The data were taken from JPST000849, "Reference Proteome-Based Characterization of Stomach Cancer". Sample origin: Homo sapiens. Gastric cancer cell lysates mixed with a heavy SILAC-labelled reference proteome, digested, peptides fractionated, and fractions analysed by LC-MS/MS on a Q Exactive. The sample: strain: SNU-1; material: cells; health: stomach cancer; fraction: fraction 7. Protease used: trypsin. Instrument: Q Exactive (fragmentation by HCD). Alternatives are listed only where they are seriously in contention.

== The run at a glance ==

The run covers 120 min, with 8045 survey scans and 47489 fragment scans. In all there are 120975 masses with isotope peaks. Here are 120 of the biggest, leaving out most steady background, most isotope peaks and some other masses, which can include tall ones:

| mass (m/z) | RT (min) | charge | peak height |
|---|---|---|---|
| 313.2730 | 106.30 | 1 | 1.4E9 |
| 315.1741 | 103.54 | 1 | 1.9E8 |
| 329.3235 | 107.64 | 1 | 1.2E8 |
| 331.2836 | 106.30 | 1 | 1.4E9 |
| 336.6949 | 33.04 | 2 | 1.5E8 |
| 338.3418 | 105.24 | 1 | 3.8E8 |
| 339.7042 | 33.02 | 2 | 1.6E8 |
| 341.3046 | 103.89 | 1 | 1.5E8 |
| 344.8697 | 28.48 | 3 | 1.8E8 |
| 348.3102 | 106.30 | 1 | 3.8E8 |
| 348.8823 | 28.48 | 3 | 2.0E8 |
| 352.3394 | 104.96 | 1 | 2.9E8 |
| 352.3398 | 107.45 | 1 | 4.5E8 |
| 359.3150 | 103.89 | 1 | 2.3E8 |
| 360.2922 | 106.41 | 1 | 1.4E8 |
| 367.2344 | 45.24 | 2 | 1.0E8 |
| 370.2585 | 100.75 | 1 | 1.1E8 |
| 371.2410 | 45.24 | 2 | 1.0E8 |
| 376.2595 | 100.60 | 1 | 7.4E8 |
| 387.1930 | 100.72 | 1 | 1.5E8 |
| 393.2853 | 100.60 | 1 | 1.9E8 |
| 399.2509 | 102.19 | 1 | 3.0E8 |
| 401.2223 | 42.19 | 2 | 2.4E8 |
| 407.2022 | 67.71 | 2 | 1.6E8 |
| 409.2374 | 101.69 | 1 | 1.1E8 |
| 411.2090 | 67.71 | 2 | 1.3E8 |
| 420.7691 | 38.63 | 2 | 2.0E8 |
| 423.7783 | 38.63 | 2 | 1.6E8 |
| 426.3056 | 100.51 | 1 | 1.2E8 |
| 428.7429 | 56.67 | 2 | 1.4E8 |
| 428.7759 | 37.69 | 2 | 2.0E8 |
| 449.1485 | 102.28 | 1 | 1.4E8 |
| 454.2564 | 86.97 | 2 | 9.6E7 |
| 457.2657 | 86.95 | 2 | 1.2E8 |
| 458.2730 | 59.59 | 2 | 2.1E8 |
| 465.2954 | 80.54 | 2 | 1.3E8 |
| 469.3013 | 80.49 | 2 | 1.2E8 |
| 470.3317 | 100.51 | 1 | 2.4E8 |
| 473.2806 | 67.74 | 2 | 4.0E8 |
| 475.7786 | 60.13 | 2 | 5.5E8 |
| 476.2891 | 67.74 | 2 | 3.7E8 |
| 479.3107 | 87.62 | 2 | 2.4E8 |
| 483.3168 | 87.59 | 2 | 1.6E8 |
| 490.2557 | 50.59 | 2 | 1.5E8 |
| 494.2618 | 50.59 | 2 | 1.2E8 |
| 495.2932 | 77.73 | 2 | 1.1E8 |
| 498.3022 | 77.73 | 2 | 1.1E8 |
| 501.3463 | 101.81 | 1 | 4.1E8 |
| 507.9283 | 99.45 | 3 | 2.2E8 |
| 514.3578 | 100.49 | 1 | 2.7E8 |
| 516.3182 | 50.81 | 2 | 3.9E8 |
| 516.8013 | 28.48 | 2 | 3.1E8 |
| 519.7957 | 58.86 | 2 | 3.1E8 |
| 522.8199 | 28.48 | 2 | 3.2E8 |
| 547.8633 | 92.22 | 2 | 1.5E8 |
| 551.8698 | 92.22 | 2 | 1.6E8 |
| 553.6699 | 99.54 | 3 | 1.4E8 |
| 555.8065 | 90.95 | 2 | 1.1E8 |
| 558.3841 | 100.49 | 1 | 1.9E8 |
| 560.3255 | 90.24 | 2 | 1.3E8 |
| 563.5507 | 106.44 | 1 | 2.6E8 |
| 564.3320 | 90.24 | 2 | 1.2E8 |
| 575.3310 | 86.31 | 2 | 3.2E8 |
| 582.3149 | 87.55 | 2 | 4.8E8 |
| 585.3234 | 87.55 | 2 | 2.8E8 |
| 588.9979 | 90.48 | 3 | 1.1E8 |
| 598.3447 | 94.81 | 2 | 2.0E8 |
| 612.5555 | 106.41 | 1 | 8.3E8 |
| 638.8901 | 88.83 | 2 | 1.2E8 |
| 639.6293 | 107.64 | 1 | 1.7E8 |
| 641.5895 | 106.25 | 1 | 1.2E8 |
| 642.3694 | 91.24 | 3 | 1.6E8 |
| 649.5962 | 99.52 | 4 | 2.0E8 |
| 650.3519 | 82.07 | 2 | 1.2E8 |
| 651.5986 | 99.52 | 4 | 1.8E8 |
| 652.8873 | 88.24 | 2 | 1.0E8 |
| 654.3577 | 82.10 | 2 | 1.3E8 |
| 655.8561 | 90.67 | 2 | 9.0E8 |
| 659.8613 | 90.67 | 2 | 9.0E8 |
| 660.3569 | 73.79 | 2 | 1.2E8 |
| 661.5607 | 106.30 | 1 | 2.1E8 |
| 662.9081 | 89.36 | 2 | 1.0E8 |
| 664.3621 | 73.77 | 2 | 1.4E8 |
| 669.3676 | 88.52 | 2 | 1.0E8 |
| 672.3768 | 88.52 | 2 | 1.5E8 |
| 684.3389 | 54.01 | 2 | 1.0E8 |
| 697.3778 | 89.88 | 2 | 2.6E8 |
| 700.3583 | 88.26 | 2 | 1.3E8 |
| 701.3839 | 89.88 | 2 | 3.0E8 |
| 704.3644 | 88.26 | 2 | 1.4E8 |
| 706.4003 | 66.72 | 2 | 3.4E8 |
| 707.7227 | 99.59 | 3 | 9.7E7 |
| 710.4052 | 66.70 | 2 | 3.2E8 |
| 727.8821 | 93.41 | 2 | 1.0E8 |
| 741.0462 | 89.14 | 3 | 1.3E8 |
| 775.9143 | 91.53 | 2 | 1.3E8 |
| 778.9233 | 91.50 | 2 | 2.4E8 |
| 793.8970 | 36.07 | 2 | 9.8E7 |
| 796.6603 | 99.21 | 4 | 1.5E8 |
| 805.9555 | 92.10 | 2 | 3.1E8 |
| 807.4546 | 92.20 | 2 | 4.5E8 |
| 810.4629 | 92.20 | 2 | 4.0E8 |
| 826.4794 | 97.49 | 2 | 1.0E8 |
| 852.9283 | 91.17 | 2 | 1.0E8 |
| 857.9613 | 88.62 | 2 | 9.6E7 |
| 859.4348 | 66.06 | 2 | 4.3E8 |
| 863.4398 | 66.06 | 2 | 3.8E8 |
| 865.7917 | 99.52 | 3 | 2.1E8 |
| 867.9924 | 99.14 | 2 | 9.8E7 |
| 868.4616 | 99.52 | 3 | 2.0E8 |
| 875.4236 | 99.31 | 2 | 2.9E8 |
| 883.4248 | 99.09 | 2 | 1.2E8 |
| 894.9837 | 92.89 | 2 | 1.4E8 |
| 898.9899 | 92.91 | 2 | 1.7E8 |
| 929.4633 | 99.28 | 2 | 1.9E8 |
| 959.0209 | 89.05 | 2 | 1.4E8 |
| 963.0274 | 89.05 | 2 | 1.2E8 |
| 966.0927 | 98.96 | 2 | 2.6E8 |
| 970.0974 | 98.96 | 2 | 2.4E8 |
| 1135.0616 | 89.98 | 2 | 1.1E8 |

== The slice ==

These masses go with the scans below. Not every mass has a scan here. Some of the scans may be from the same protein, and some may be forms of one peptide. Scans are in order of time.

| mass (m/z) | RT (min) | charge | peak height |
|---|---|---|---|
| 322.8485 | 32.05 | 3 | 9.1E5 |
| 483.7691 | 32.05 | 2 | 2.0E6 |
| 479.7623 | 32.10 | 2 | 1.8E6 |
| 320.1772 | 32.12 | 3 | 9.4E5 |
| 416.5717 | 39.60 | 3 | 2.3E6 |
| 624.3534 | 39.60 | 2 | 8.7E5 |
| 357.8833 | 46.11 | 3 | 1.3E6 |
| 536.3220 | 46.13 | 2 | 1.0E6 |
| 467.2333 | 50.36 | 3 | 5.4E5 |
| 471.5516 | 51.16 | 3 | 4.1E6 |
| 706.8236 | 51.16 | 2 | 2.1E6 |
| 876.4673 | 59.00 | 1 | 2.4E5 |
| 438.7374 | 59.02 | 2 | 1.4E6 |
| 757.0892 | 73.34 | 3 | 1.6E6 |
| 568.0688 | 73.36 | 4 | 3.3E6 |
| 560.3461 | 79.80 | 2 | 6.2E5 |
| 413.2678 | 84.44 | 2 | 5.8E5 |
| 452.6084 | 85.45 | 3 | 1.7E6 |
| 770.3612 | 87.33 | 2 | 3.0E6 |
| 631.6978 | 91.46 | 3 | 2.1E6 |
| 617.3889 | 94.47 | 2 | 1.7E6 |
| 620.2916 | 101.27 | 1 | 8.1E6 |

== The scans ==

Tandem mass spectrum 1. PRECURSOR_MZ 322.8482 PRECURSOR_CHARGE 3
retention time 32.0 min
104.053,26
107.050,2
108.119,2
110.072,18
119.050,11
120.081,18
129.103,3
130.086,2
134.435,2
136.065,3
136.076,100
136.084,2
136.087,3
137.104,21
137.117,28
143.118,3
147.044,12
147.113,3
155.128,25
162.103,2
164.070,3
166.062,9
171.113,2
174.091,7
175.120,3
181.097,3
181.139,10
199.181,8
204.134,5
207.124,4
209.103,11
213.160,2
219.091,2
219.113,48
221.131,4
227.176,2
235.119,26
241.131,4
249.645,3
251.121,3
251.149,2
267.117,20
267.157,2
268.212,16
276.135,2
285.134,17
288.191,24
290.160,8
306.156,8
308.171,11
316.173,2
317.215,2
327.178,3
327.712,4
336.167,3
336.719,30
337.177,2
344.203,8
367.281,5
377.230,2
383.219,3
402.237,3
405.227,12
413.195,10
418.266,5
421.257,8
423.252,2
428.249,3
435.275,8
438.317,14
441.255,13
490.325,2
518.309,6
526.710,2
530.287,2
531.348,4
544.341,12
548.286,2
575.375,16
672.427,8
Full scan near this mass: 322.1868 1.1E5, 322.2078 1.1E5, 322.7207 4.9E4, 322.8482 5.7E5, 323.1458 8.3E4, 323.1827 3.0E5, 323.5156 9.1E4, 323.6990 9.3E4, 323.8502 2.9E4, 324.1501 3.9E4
Fragment assignments: y1 +K[Label:13C(6)15N(2)] (155.128), y2 +L (268.212), y3 +V (367.281), y4 +A (438.317), y5 +H (575.375), y5^2 (288.191), y6 +P (672.427), y6^2 (336.719), y7^2 +M (402.237), y1-18 (137.117), a2 (267.117), AV-28 internal (143.118), AV internal (171.113), PH-28 internal (207.124), HA internal (209.103), VL internal (213.160), PH internal (235.119), PHA internal (306.156), HAV internal (308.171), PHAV internal (405.227), HAVL internal (421.257), PHAVL internal (518.309), imm. M (104.053), imm. H (110.072), imm. Y (136.076)
Top candidate: YMPHAVLK[Label:13C(6)15N(2)] (99%)
Source protein: Pre-mRNA-processing-splicing factor 8 (PRPF8, Q6P2Q9)

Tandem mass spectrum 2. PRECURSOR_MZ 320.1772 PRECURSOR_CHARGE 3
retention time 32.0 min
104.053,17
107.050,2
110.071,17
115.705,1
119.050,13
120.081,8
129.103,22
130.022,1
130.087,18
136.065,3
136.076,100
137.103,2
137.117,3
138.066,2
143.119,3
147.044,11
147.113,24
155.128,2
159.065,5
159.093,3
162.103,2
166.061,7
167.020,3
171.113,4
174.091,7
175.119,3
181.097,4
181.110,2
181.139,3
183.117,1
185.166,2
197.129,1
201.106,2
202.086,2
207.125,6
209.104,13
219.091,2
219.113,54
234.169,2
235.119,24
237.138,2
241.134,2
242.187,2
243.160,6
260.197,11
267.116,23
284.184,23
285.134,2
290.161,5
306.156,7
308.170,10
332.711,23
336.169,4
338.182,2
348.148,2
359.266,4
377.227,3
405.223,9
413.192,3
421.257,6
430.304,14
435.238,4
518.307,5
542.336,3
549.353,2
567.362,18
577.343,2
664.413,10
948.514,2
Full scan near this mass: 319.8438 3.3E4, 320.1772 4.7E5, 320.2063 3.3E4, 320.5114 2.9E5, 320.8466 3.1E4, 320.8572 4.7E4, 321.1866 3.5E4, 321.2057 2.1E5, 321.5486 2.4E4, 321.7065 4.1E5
Compared with scan 1, the neutral mass is about 8.01 Da lighter. Shifted by that mass: scan 1's y1 to 147.113, y2 to 260.197, y3 to 359.266, y4 to 430.304, y5 to 567.362.
Fragment assignments: y1 +K (147.113), y2 +L (260.197), y3 +V (359.266), y4 +A (430.304), y5 +H (567.362), y5^2 (284.184), y6 +P (664.413), y6^2 (332.711), y1-18 (129.103), y1-17 (130.087), y2-18 (242.187), a2 (267.116), AV-28 internal (143.119), AV internal (171.113), HA-28 internal (181.110), PH-28 internal (207.125), HA internal (209.104), PH internal (235.119), PHA internal (306.156), HAV internal (308.170), PHAV internal (405.223), HAVL internal (421.257), PHAVL internal (518.307), imm. M (104.053), imm. H (110.071), imm. Y (136.076)
Top candidate: YMPHAVLK (99%)
Source protein: Pre-mRNA-processing-splicing factor 8 (PRPF8, Q6P2Q9)

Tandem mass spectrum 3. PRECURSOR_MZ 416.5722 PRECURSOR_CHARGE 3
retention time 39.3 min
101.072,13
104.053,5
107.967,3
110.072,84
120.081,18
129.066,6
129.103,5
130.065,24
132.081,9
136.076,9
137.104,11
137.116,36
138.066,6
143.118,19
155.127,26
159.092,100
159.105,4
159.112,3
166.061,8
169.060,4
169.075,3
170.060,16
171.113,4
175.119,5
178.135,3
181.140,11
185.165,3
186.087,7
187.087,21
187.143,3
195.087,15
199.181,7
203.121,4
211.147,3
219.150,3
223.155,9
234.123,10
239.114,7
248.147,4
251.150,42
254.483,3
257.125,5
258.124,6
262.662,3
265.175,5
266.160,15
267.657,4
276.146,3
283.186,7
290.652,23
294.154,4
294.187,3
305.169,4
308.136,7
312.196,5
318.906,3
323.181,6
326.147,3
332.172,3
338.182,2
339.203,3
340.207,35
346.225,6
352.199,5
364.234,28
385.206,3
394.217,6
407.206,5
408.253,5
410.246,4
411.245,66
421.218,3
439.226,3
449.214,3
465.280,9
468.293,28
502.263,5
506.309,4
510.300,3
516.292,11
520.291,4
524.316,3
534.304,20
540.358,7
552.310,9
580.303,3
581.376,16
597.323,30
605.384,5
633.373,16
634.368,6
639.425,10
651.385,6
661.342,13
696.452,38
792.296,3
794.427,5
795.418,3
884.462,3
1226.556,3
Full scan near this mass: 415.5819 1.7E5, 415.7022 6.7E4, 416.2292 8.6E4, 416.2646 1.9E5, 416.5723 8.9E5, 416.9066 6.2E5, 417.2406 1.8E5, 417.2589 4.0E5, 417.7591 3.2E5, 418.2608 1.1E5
Fragment assignments: y1 +K[Label:13C(6)15N(2)] (155.127), y2 +Q (283.186), y3 +G (340.207), y4 +A (411.245), y5 +W (597.323), y8 +TSV (884.462), b3 +IIH (364.234), b4 +T (465.280), b5 +S (552.310), b6 +V (651.385), y1-18 (137.116), y2-18 (265.175), y2-17 (266.160), y3-17 (323.181), y4-17 (394.217), y5-17 (580.303), y5-17^2 (290.652), y9-18^2 (502.263), b3-18 (346.225), b5-18 (534.304), b5-18^2 (267.657), b6-18 (633.373), a2 (199.181), a5 (524.316), AG internal (129.066), GQ internal (186.087), IH-28 internal (223.155), HT internal (239.114), IH internal (251.150), AGQ internal (257.125), WA internal (258.124), HTS-18 internal (308.136), HTS internal (326.147), IHT internal (352.199), imm. Q (101.072), imm. H (110.072), imm. W (159.092)
Top candidate: IIHTSVWAGQK[Label:13C(6)15N(2)] (85%); alternatively IHITSVWAGQK[Label:13C(6)15N(2)] (15%)
Two adjacent residues could be the other way round.
Source protein: Pre-mRNA-processing-splicing factor 8 (PRPF8, Q6P2Q9)

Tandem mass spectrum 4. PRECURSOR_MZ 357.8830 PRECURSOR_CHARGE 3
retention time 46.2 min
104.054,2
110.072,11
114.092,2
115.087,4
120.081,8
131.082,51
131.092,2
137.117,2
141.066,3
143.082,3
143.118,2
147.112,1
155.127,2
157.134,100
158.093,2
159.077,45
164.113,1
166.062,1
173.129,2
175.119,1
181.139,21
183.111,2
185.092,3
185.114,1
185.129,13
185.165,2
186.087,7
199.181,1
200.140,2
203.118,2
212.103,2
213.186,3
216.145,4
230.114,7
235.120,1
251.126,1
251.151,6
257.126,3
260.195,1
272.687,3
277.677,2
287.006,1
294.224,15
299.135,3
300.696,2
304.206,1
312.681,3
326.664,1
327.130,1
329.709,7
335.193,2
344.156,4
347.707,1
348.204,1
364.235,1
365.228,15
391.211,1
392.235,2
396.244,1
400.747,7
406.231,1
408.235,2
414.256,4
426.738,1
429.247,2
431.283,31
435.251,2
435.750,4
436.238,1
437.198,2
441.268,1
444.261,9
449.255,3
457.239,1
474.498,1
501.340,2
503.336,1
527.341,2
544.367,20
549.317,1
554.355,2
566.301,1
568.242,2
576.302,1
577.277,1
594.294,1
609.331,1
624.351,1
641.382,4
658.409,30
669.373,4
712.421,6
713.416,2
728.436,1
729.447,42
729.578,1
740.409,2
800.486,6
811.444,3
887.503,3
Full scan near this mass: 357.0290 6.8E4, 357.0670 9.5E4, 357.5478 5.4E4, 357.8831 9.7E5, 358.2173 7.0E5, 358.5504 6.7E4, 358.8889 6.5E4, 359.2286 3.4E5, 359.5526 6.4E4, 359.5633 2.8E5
Fragment assignments: y1 +R[Label:13C(6)] (181.139), y2 +L (294.224), y3 +H (431.283), y3^2 (216.145), y4 +L (544.367), y4^2 (272.687), y5 +N (658.409), y5^2 (329.709), y6 +A (729.447), y6^2 (365.228), y7 +A (800.486), y7^2 (400.747), y8^2 +S (444.261), b2 +AI (185.129), y1-17 (164.113), y3-17 (414.256), y4-17 (527.341), y5-17 (641.382), y6-17 (712.421), y7-17^2 (392.235), y8-17^2 (435.750), a2 (157.134), AA-28 internal (115.087), SA-28 internal (131.082), SA-18 internal (141.066), AA internal (143.082), AN-28 internal (158.093), SA internal (159.077), AN internal (186.087), SAA-18 internal (212.103), SAA internal (230.114), LH internal (251.151), AAN internal (257.126), SAAN internal (344.156), LHL internal (364.235), imm. H (110.072)
Top candidate: AISAANLHLR[Label:13C(6)] (99%)
Source protein: Pre-mRNA-processing-splicing factor 8 (PRPF8, Q6P2Q9)

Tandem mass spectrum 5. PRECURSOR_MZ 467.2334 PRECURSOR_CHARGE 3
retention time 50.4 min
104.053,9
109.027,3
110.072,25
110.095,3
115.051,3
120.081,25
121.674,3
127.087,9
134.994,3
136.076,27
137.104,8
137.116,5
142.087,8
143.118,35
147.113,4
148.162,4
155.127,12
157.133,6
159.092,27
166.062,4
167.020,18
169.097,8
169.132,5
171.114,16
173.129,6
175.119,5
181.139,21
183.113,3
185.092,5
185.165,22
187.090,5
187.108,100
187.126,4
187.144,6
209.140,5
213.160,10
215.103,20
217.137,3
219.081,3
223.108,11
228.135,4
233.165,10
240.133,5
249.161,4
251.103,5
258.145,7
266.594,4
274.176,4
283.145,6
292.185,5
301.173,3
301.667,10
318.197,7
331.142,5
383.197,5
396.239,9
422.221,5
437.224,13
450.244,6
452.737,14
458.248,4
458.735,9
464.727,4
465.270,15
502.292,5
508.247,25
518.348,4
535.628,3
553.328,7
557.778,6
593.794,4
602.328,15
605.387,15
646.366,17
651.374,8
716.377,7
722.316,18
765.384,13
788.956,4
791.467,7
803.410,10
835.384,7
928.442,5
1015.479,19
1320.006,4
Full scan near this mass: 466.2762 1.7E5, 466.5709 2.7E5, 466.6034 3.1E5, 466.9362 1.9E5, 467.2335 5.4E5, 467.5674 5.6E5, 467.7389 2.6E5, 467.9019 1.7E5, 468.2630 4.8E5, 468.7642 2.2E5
Fragment assignments: y1 +R[Label:13C(6)] (181.139), y2 +H (318.197), y3 +F (465.270), y4 +H (602.328), y4^2 (301.667), y5 +Y (765.384), y5^2 (383.197), y6 +Y (928.442), y6^2 (464.727), y7 +S (1015.479), y7^2 (508.247), y8^2 +V (557.778), b2 +DV (215.103), y2-17 (301.173), a2 (187.108), a3 (258.145), VA-28 internal (143.118), VA internal (171.114), SY-28 internal (223.108), SY internal (251.103), imm. H (110.072), imm. F (120.081), imm. Y (136.076)
Top candidate: DVAVSYYHFHR[Label:13C(6)] (99%)
Source protein: Sulfotransferase 1A3 (SULT1A3, P0DMM9)

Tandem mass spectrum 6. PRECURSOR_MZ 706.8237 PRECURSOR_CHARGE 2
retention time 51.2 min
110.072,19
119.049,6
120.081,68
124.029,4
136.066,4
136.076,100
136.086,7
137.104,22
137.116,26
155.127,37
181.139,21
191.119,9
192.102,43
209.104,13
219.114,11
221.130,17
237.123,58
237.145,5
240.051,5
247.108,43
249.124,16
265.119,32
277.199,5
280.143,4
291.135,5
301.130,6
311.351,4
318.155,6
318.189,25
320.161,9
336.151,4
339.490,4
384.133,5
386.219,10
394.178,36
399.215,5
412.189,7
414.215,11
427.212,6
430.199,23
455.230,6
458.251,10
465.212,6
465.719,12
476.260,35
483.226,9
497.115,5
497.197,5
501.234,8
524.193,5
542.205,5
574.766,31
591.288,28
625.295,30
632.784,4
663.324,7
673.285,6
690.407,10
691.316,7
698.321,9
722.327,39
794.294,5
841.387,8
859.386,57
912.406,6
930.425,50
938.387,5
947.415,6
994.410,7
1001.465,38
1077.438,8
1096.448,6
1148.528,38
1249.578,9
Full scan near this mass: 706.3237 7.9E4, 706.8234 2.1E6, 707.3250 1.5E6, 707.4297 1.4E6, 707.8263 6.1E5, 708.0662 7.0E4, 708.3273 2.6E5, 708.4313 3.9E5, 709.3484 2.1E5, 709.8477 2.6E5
Fragment assignments: y1 +K[Label:13C(6)15N(2)] (155.127), y2 +Y (318.189), y4 +GT (476.260), y5 +D (591.288), y6 +M (722.327), y7 +H (859.386), y7^2 (430.199), y8 +A (930.425), y8^2 (465.719), y9 +A (1001.465), y9^2 (501.234), y10 +F (1148.528), y10^2 (574.766), y11 +T (1249.578), y11^2 (625.295), b2 +YT (265.119), b3 +F (412.189), b4 +A (483.226), b6 +AH (691.316), b9 +MDG (994.410), y1-18 (137.116), y4-18 (458.251), y7-18 (841.387), y8-18 (912.406), b2-18 (247.108), b3-18 (394.178), b4-18 (465.212), b10-18 (1077.438), a2 (237.123), a4 (455.230), a6 (663.324), FA-28 internal (191.119), AH internal (209.104), FA internal (219.114), TF-28 internal (221.130), TF internal (249.124), AAH internal (280.143), TFA internal (320.161), HMD internal (384.133), FAAH internal (427.212), imm. H (110.072), imm. F (120.081), imm. Y (136.076)
Top candidate: YTFAAHMDGTYK[Label:13C(6)15N(2)] (99%)
Source protein: Transmembrane emp24 domain-containing protein 2 (TMED2, Q15363)

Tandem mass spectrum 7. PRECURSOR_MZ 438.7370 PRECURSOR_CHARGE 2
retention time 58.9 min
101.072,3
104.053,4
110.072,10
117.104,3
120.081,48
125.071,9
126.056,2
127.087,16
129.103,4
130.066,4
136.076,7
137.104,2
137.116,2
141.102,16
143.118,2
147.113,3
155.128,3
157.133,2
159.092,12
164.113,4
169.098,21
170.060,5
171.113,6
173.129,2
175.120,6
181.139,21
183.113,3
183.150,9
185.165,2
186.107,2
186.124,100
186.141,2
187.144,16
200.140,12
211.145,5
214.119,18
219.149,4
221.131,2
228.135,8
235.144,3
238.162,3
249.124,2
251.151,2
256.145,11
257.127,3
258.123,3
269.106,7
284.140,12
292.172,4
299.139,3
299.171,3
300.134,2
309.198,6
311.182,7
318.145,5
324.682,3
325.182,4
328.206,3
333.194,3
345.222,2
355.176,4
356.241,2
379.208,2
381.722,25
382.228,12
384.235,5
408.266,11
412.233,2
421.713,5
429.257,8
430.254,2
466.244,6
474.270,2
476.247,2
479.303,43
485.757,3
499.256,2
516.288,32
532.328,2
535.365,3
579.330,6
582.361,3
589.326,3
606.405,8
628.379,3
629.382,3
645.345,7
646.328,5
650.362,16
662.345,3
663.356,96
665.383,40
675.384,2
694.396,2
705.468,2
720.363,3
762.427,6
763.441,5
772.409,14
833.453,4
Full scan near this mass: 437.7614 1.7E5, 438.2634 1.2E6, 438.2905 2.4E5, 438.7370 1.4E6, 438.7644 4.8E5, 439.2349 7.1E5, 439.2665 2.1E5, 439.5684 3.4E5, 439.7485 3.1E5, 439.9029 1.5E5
Fragment assignments: y1 +R[Label:13C(6)] (181.139), y2 +F (328.206), y3 +T (429.257), y4 +S (516.288), y5 +F (663.356), y6 +V (762.427), b2 +NV (214.119), y1-17 (164.113), y2-17 (311.182), y3-17 (412.233), y4-17 (499.256), y5-18 (645.345), y5-17 (646.328), a2 (186.124), a3 (333.194), TF internal (249.124), imm. F (120.081)
Top candidate: NVFSTFR[Label:13C(6)] (99%)
Source protein: Atlastin-3 (ATL3, Q6DD88)

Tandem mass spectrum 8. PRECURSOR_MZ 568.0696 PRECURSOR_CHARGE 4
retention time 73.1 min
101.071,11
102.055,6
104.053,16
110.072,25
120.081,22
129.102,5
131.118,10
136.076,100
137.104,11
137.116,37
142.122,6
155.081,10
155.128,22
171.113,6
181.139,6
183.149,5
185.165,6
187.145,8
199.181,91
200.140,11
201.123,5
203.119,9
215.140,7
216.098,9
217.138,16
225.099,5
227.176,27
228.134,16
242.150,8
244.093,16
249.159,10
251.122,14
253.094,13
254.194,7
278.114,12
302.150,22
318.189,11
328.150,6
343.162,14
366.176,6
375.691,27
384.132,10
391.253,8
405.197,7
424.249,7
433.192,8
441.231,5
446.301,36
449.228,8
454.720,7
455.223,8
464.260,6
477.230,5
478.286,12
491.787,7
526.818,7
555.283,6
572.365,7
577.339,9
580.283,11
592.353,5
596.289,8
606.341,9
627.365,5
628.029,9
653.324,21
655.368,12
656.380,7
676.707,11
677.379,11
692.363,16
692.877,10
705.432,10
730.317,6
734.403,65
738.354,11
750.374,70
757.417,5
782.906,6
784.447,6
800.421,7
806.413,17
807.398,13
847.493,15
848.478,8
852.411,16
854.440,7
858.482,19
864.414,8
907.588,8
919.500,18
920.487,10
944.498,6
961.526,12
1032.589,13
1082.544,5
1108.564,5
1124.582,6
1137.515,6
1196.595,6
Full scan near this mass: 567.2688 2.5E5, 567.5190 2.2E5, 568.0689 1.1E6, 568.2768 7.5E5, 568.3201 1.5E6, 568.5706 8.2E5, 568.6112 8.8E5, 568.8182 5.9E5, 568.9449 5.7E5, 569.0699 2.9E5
Fragment assignments: y1 +K[Label:13C(6)15N(2)] (155.128), y2 +V (254.194), y3 +H (391.253), y4 +S (478.286), y5 +Q (606.341), y6 +A (677.379), y7 +G (734.403), y8 +L (847.493), y8^2 (424.249), y9 +N (961.526), y10 +Y (1124.582), y14^2 (782.906), b2 +II (227.176), b6 (705.432), b9 +PTE (1032.589), y1-18 (137.116), y9-17 (944.498), a2 (199.181), LGA internal (242.150), PTE internal (328.150), NEV internal (343.162), PTEI internal (441.231), K[Label:13C(6)15N(2)]PTE internal (464.260), imm. Q (101.071), imm. E (102.055), imm. H (110.072), imm. Y (136.076)
Top candidate: IINEVK[Label:13C(6)15N(2)]PTEIYNLGAQSHVK[Label:13C(6)15N(2)] (99%)
Source protein: GDP-mannose 4,6 dehydratase (GMDS, O60547)

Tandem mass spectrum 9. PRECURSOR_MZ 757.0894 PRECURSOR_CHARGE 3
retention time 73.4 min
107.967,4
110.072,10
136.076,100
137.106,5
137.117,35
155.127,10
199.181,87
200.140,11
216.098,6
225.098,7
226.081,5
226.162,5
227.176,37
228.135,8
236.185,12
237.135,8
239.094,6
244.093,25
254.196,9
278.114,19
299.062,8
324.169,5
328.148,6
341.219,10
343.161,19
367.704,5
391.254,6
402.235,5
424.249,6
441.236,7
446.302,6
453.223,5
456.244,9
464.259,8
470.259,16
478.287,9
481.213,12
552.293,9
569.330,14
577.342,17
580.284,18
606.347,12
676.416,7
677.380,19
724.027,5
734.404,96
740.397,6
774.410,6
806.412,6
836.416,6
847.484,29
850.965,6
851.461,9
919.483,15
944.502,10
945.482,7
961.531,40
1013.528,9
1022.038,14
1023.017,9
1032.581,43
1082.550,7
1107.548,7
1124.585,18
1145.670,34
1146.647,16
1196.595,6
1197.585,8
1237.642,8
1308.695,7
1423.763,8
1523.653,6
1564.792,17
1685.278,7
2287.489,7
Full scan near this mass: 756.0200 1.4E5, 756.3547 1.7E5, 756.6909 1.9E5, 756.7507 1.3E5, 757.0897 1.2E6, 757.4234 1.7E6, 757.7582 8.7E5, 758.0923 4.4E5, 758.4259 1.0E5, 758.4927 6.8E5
The same neutral mass as scan 8, in a different charge state and at about the same time. The peaks in common include scan 8's y4, y5, y6, y7, y8, y8^2, y9 and y10.
Fragment assignments: y1 +K[Label:13C(6)15N(2)] (155.127), y2 +V (254.196), y3 +H (391.254), y4 +S (478.287), y5 +Q (606.347), y6 +A (677.380), y7 +G (734.404), y7^2 (367.704), y8 +L (847.484), y8^2 (424.249), y9 +N (961.531), y10 +Y (1124.585), y14 (1564.792), y15^2 +K[Label:13C(6)15N(2)] (850.965), y18^2 +NEV (1022.038), b2 +II (227.176), b3 +N (341.219), b4 +E (470.259), b5 +V (569.330), b9 (1032.581), b10 +I (1145.670), y1-18 (137.117), y2-18 (236.185), y9-17 (944.502), y10-17 (1107.548), y14-17^2 (774.410), y18-17^2 (1013.528), b5-17 (552.293), a2 (199.181), IN-28 internal (200.140), QS internal (216.098), SH internal (225.098), NE-18 internal (226.081), IN internal (228.135), HV internal (237.135), NE internal (244.093), YN internal (278.114), SHV internal (324.169), PTE internal (328.148), NEV internal (343.161), PTEI internal (441.236), INEV internal (456.244), K[Label:13C(6)15N(2)]PTE internal (464.259), imm. H (110.072), imm. Y (136.076), y15^2 M+1 (851.461)
Top candidate: IINEVK[Label:13C(6)15N(2)]PTEIYNLGAQSHVK[Label:13C(6)15N(2)] (99%)
Source protein: GDP-mannose 4,6 dehydratase (GMDS, O60547)

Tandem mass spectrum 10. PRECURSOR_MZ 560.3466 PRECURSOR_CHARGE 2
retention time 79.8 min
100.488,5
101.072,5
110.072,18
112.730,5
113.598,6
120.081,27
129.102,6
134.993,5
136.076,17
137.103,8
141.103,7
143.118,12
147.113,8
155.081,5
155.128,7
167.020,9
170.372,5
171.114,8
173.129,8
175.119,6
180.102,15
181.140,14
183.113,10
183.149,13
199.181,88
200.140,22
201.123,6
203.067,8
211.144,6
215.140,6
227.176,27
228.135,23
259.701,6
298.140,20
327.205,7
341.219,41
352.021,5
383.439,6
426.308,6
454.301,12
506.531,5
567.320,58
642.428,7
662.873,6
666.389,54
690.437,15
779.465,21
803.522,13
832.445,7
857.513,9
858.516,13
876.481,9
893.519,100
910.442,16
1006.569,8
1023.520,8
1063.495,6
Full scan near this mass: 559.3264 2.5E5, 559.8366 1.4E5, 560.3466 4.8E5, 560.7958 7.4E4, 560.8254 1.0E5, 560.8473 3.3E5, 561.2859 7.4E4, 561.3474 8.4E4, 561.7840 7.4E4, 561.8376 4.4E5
Fragment assignments: y1 +R[Label:13C(6)] (181.140), y5 (567.320), y6 +V (666.389), y8 +NL (893.519), b2 +LI (227.176), b3 +N (341.219), b4 +L (454.301), a2 (199.181), a4 (426.308), SL-28 internal (173.129), SL-18 internal (183.113), IN-28 internal (200.140), SL internal (201.123), IN internal (228.135), NLV internal (327.205)
Top candidate: LINLVGESLR[Label:13C(6)] (99%)
Source protein: Large proline-rich protein BAG6 (BAG6, P46379)

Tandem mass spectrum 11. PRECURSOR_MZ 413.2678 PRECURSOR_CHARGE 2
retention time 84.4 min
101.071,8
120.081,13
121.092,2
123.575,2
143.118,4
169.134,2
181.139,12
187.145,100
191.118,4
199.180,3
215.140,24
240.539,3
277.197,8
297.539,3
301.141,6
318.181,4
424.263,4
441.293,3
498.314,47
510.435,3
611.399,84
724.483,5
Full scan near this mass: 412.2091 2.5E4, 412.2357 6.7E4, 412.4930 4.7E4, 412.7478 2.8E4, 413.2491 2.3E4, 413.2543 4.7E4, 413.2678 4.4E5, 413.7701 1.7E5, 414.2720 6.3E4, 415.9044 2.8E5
Fragment assignments: y1 +R[Label:13C(6)] (181.139), y3 +FL (441.293), y4 +G (498.314), y5 +I (611.399), y6 +L (724.483), b2 +TL (215.140), y2-17 (277.197), y3-17 (424.263), a2 (187.145), IGF internal (318.181), imm. F (120.081)
Top candidate: TLIGFLR[Label:13C(6)] (99%)
Source protein: U6 snRNA-associated Sm-like protein LSm1 (LSM1, O15116)

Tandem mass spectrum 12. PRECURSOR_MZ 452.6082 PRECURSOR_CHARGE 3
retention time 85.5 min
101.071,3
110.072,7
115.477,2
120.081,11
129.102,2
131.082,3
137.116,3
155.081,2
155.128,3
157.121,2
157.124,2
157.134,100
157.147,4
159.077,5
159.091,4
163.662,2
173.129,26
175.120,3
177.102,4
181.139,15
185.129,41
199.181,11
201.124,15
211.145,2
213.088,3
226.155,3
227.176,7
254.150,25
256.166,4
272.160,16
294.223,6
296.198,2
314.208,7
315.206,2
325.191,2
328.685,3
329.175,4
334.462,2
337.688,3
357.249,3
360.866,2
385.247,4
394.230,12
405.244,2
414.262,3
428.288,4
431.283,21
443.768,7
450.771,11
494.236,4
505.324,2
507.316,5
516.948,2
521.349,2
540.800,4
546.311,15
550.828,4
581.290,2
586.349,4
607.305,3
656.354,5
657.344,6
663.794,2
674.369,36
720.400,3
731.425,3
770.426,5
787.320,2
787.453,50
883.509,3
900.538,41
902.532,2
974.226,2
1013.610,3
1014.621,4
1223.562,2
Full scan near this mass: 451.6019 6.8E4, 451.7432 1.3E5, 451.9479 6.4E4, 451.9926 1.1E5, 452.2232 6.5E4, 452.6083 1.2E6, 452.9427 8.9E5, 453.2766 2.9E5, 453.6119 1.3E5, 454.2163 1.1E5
Fragment assignments: y1 +R[Label:13C(6)] (181.139), y2 +I (294.223), y3 +H (431.283), y4 +D (546.311), y5 +Q (674.369), y5^2 (337.688), y6 +L (787.453), y6^2 (394.230), y7 +L (900.538), y7^2 (450.771), y8^2 +I (507.316), y9^2 +S (550.828), y10^2 +A (586.349), b2 +AL (185.129), b3 +A (256.166), y5-18 (656.354), y5-17 (657.344), y5-18^2 (328.685), y5-17^2 (329.175), y6-17 (770.426), y7-17 (883.509), b4-18 (325.191), a2 (157.134), AS-28 internal (131.082), AS internal (159.077), SI-28 internal (173.129), IL-28 internal (199.181), SI internal (201.124), IL internal (227.176), LAS-18 internal (254.150), LAS internal (272.160), SIL-18 internal (296.198), SIL internal (314.208), LASI internal (385.247), LQDH internal (494.236), imm. Q (101.071), imm. H (110.072)
Top candidate: ALASILLQDHIR[Label:13C(6)] (99%)
Source protein: Atlastin-3 (ATL3, Q6DD88)

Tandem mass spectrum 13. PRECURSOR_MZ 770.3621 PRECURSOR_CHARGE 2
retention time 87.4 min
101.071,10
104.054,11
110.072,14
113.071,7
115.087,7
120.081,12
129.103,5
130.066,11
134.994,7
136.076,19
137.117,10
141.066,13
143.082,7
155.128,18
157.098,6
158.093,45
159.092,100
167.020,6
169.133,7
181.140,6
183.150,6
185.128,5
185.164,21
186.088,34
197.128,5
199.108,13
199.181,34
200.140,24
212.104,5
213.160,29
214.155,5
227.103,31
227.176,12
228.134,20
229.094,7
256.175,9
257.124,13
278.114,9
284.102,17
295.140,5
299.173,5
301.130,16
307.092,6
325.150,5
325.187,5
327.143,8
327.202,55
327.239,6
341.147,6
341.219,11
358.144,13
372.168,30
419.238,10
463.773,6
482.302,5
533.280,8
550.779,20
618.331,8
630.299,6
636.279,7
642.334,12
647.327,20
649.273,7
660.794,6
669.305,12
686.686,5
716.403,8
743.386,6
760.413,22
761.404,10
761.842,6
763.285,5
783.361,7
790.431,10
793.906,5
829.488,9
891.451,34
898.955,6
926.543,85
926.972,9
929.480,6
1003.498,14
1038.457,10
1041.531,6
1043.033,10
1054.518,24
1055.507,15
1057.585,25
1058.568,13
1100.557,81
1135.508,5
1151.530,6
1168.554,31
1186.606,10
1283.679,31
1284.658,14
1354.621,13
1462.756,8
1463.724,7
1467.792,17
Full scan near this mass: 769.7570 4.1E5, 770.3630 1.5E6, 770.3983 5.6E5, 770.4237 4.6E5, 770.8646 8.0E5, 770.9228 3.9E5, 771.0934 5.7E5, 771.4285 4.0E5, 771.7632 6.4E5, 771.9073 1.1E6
Fragment assignments: y1 +K[Label:13C(6)15N(2)] (155.128), y2 +T (256.175), y3 +Y (419.238), y4 +N (533.280), y5 +N (647.327), y6 +L (760.413), y7 +M (891.451), y8 +Y (1054.518), y9 +N (1168.554), y10 +W (1354.621), b2 +NA (186.088), b3 +W (372.168), b5 +NY (649.273), y1-18 (137.117), y5-17 (630.299), y6-17 (743.386), y9-17 (1151.530), y10-17^2 (669.305), b6-17 (763.285), a2 (158.093), precursor-17^2 (761.842), imm. M (104.054), imm. Y (136.076), imm. W (159.092)
Top candidate: NAWNYMLNNYTK[Label:13C(6)15N(2)] (99%)
Source protein: Methylsterol monooxygenase 1 (MSMO1, Q15800)

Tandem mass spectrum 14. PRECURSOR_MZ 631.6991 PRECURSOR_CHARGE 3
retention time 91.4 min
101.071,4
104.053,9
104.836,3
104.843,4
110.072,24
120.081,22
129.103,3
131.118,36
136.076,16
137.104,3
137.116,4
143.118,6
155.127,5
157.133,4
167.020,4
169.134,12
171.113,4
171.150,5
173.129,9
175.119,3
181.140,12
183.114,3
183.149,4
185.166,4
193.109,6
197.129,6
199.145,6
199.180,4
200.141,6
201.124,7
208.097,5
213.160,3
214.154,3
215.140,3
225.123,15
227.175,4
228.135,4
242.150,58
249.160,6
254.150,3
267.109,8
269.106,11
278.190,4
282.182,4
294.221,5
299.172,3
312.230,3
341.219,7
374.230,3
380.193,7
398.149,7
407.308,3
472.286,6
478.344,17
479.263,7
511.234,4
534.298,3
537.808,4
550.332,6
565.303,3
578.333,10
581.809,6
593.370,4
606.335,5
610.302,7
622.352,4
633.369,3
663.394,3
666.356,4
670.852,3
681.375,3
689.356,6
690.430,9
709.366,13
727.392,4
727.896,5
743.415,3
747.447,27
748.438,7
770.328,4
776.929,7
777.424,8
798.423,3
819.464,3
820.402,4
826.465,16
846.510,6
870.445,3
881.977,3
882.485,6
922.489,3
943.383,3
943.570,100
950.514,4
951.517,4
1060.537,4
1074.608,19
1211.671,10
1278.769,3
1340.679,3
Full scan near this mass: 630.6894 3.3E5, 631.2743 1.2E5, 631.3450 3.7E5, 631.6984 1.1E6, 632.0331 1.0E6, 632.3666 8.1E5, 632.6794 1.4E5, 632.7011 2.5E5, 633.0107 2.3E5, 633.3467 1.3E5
Fragment assignments: y1 +R[Label:13C(6)] (181.140), y2 +L (294.221), y3 +I (407.308), y4 +A (478.344), y5 +D (593.370), y6 +P (690.430), y7 +G (747.447), y7^2 (374.230), y8 +V (846.510), y9 +P (943.570), y9^2 (472.286), y10 +M (1074.608), y10^2 (537.808), y11 +H (1211.671), y11^2 (606.335), y12^2 +E (670.852), y13^2 +L (727.392), y14^2 +V (776.929), y15^2 +V (826.465), b2 +LQ (242.150), b3 +V (341.219), b7 (819.464), b8 +M (950.514), y16-17^2 (881.977), b2-17 (225.123), b10-17^2 (565.303), a2 (214.154), PV-28 internal (169.134), VV-28 internal (171.150), VL-28 internal (185.166), PV internal (197.129), VV internal (199.145), IL-28 internal (199.180), QV-28 internal (200.141), VL internal (213.160), IL internal (227.175), QV internal (228.135), PVG internal (254.150), EH internal (267.109), HM internal (269.106), VVL internal (312.230), LEH internal (380.193), EHM internal (398.149), VLEH internal (479.263), LEHM internal (511.234), imm. Q (101.071), imm. M (104.053), imm. H (110.072), y13^2 M+1 (727.896), y14^2 M+1 (777.424), y16-17^2 M+1 (882.485), b8 M+1 (951.517)
Top candidate: LQVVLEHMPVGPDAILR[Label:13C(6)] (99%)
Source protein: Large proline-rich protein BAG6 (BAG6, P46379)

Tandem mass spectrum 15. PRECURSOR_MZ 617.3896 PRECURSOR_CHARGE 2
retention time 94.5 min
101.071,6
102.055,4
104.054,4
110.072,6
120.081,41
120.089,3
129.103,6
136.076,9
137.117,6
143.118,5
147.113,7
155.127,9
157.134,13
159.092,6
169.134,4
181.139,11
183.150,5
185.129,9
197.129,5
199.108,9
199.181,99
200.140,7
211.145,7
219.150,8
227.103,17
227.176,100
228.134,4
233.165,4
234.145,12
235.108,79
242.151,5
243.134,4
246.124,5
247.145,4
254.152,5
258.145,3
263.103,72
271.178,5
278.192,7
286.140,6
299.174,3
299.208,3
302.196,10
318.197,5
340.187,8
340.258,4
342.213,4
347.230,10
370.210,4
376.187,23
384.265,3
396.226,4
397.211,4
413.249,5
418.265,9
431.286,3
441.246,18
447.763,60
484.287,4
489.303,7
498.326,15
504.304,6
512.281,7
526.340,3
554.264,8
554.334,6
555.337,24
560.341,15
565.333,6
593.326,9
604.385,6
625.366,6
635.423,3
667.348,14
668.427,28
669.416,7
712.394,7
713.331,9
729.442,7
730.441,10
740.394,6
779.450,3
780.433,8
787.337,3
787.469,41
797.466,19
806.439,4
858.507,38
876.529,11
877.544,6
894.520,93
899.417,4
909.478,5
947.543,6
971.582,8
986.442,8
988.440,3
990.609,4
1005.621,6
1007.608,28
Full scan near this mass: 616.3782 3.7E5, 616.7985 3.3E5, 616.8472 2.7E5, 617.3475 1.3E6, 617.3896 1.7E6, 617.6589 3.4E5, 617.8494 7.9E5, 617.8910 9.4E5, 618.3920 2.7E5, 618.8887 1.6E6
Fragment assignments: y1 +K[Label:13C(6)15N(2)] (155.127), y2 +F (302.196), y5 +GPV (555.337), y6 +L (668.427), y7 +E (797.466), y8 +P (894.520), y8^2 (447.763), y9 +L (1007.608), y9^2 (504.304), b2 +LI (227.176), b3 +L (340.258), y1-18 (137.117), y7-18 (779.450), y7-17 (780.433), a2 (199.181), PV-28 internal (169.134), LP-28 internal (183.150), PV internal (197.129), PE-28 internal (199.108), LP internal (211.145), VF-28 internal (219.150), PE internal (227.103), EL internal (243.134), VF internal (247.145), GPV internal (254.152), LPE internal (340.187), PELG internal (397.211), PELGPV internal (593.326), imm. E (102.055), imm. F (120.081)
Top candidate: LILPELGPVFK[Label:13C(6)15N(2)] (99%)
Source protein: SCY1-like protein 2 (SCYL2, Q6P3W7)

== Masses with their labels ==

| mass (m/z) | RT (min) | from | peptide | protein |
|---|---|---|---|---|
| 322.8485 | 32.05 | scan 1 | YMPHAVLK[Label:13C(6)15N(2)] | PRPF8 |
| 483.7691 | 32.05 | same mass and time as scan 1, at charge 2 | YMPHAVLK[Label:13C(6)15N(2)] | PRPF8 |
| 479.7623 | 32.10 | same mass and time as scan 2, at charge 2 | YMPHAVLK | PRPF8 |
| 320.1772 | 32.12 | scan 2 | YMPHAVLK | PRPF8 |
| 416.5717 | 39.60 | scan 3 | IIHTSVWAGQK[Label:13C(6)15N(2)] | PRPF8 |
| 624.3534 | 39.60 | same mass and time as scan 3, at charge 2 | IIHTSVWAGQK[Label:13C(6)15N(2)] | PRPF8 |
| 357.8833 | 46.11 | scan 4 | AISAANLHLR[Label:13C(6)] | PRPF8 |
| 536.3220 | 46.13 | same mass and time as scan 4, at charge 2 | AISAANLHLR[Label:13C(6)] | PRPF8 |
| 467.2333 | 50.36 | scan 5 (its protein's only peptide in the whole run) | DVAVSYYHFHR[Label:13C(6)] | SULT1A3 (rests on one peptide) |
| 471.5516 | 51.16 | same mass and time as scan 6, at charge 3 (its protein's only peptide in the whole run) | YTFAAHMDGTYK[Label:13C(6)15N(2)] | TMED2 (rests on one peptide) |
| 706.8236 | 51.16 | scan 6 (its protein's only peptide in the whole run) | YTFAAHMDGTYK[Label:13C(6)15N(2)] | TMED2 (rests on one peptide) |
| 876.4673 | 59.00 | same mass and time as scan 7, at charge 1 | NVFSTFR[Label:13C(6)] | ATL3 |
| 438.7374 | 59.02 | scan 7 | NVFSTFR[Label:13C(6)] | ATL3 |
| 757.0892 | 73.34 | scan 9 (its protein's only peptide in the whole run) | IINEVK[Label:13C(6)15N(2)]PTEIYNLGAQSHVK[Label:13C(6)15N(2)] | GMDS (rests on one peptide) |
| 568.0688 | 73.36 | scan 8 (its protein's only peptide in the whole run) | IINEVK[Label:13C(6)15N(2)]PTEIYNLGAQSHVK[Label:13C(6)15N(2)] | GMDS (rests on one peptide) |
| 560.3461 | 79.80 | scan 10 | LINLVGESLR[Label:13C(6)] | BAG6 |
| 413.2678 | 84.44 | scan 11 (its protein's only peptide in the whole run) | TLIGFLR[Label:13C(6)] | LSM1 (rests on one peptide) |
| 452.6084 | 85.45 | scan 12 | ALASILLQDHIR[Label:13C(6)] | ATL3 |
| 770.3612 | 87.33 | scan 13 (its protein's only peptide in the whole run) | NAWNYMLNNYTK[Label:13C(6)15N(2)] | MSMO1 (rests on one peptide) |
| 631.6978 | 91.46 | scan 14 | LQVVLEHMPVGPDAILR[Label:13C(6)] | BAG6 |
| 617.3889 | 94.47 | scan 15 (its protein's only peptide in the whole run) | LILPELGPVFK[Label:13C(6)15N(2)] | SCYL2 (rests on one peptide) |
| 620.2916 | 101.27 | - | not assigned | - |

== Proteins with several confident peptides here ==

- Scans 1, 2, 3 and 4: 3 peptides of Pre-mRNA-processing-splicing factor 8 (PRPF8, Q6P2Q9). These scans cover residues 94-101, 1821-1831 and 2077-2086 of its 2335 residues.
- Scans 7 and 12: 2 peptides of Atlastin-3 (ATL3, Q6DD88). These scans cover residues 45-56 and 436-442 of its 541 residues.
- Scans 10 and 14: 2 peptides of Large proline-rich protein BAG6 (BAG6, P46379). These scans cover residues 322-331 and 922-938 of its 1132 residues.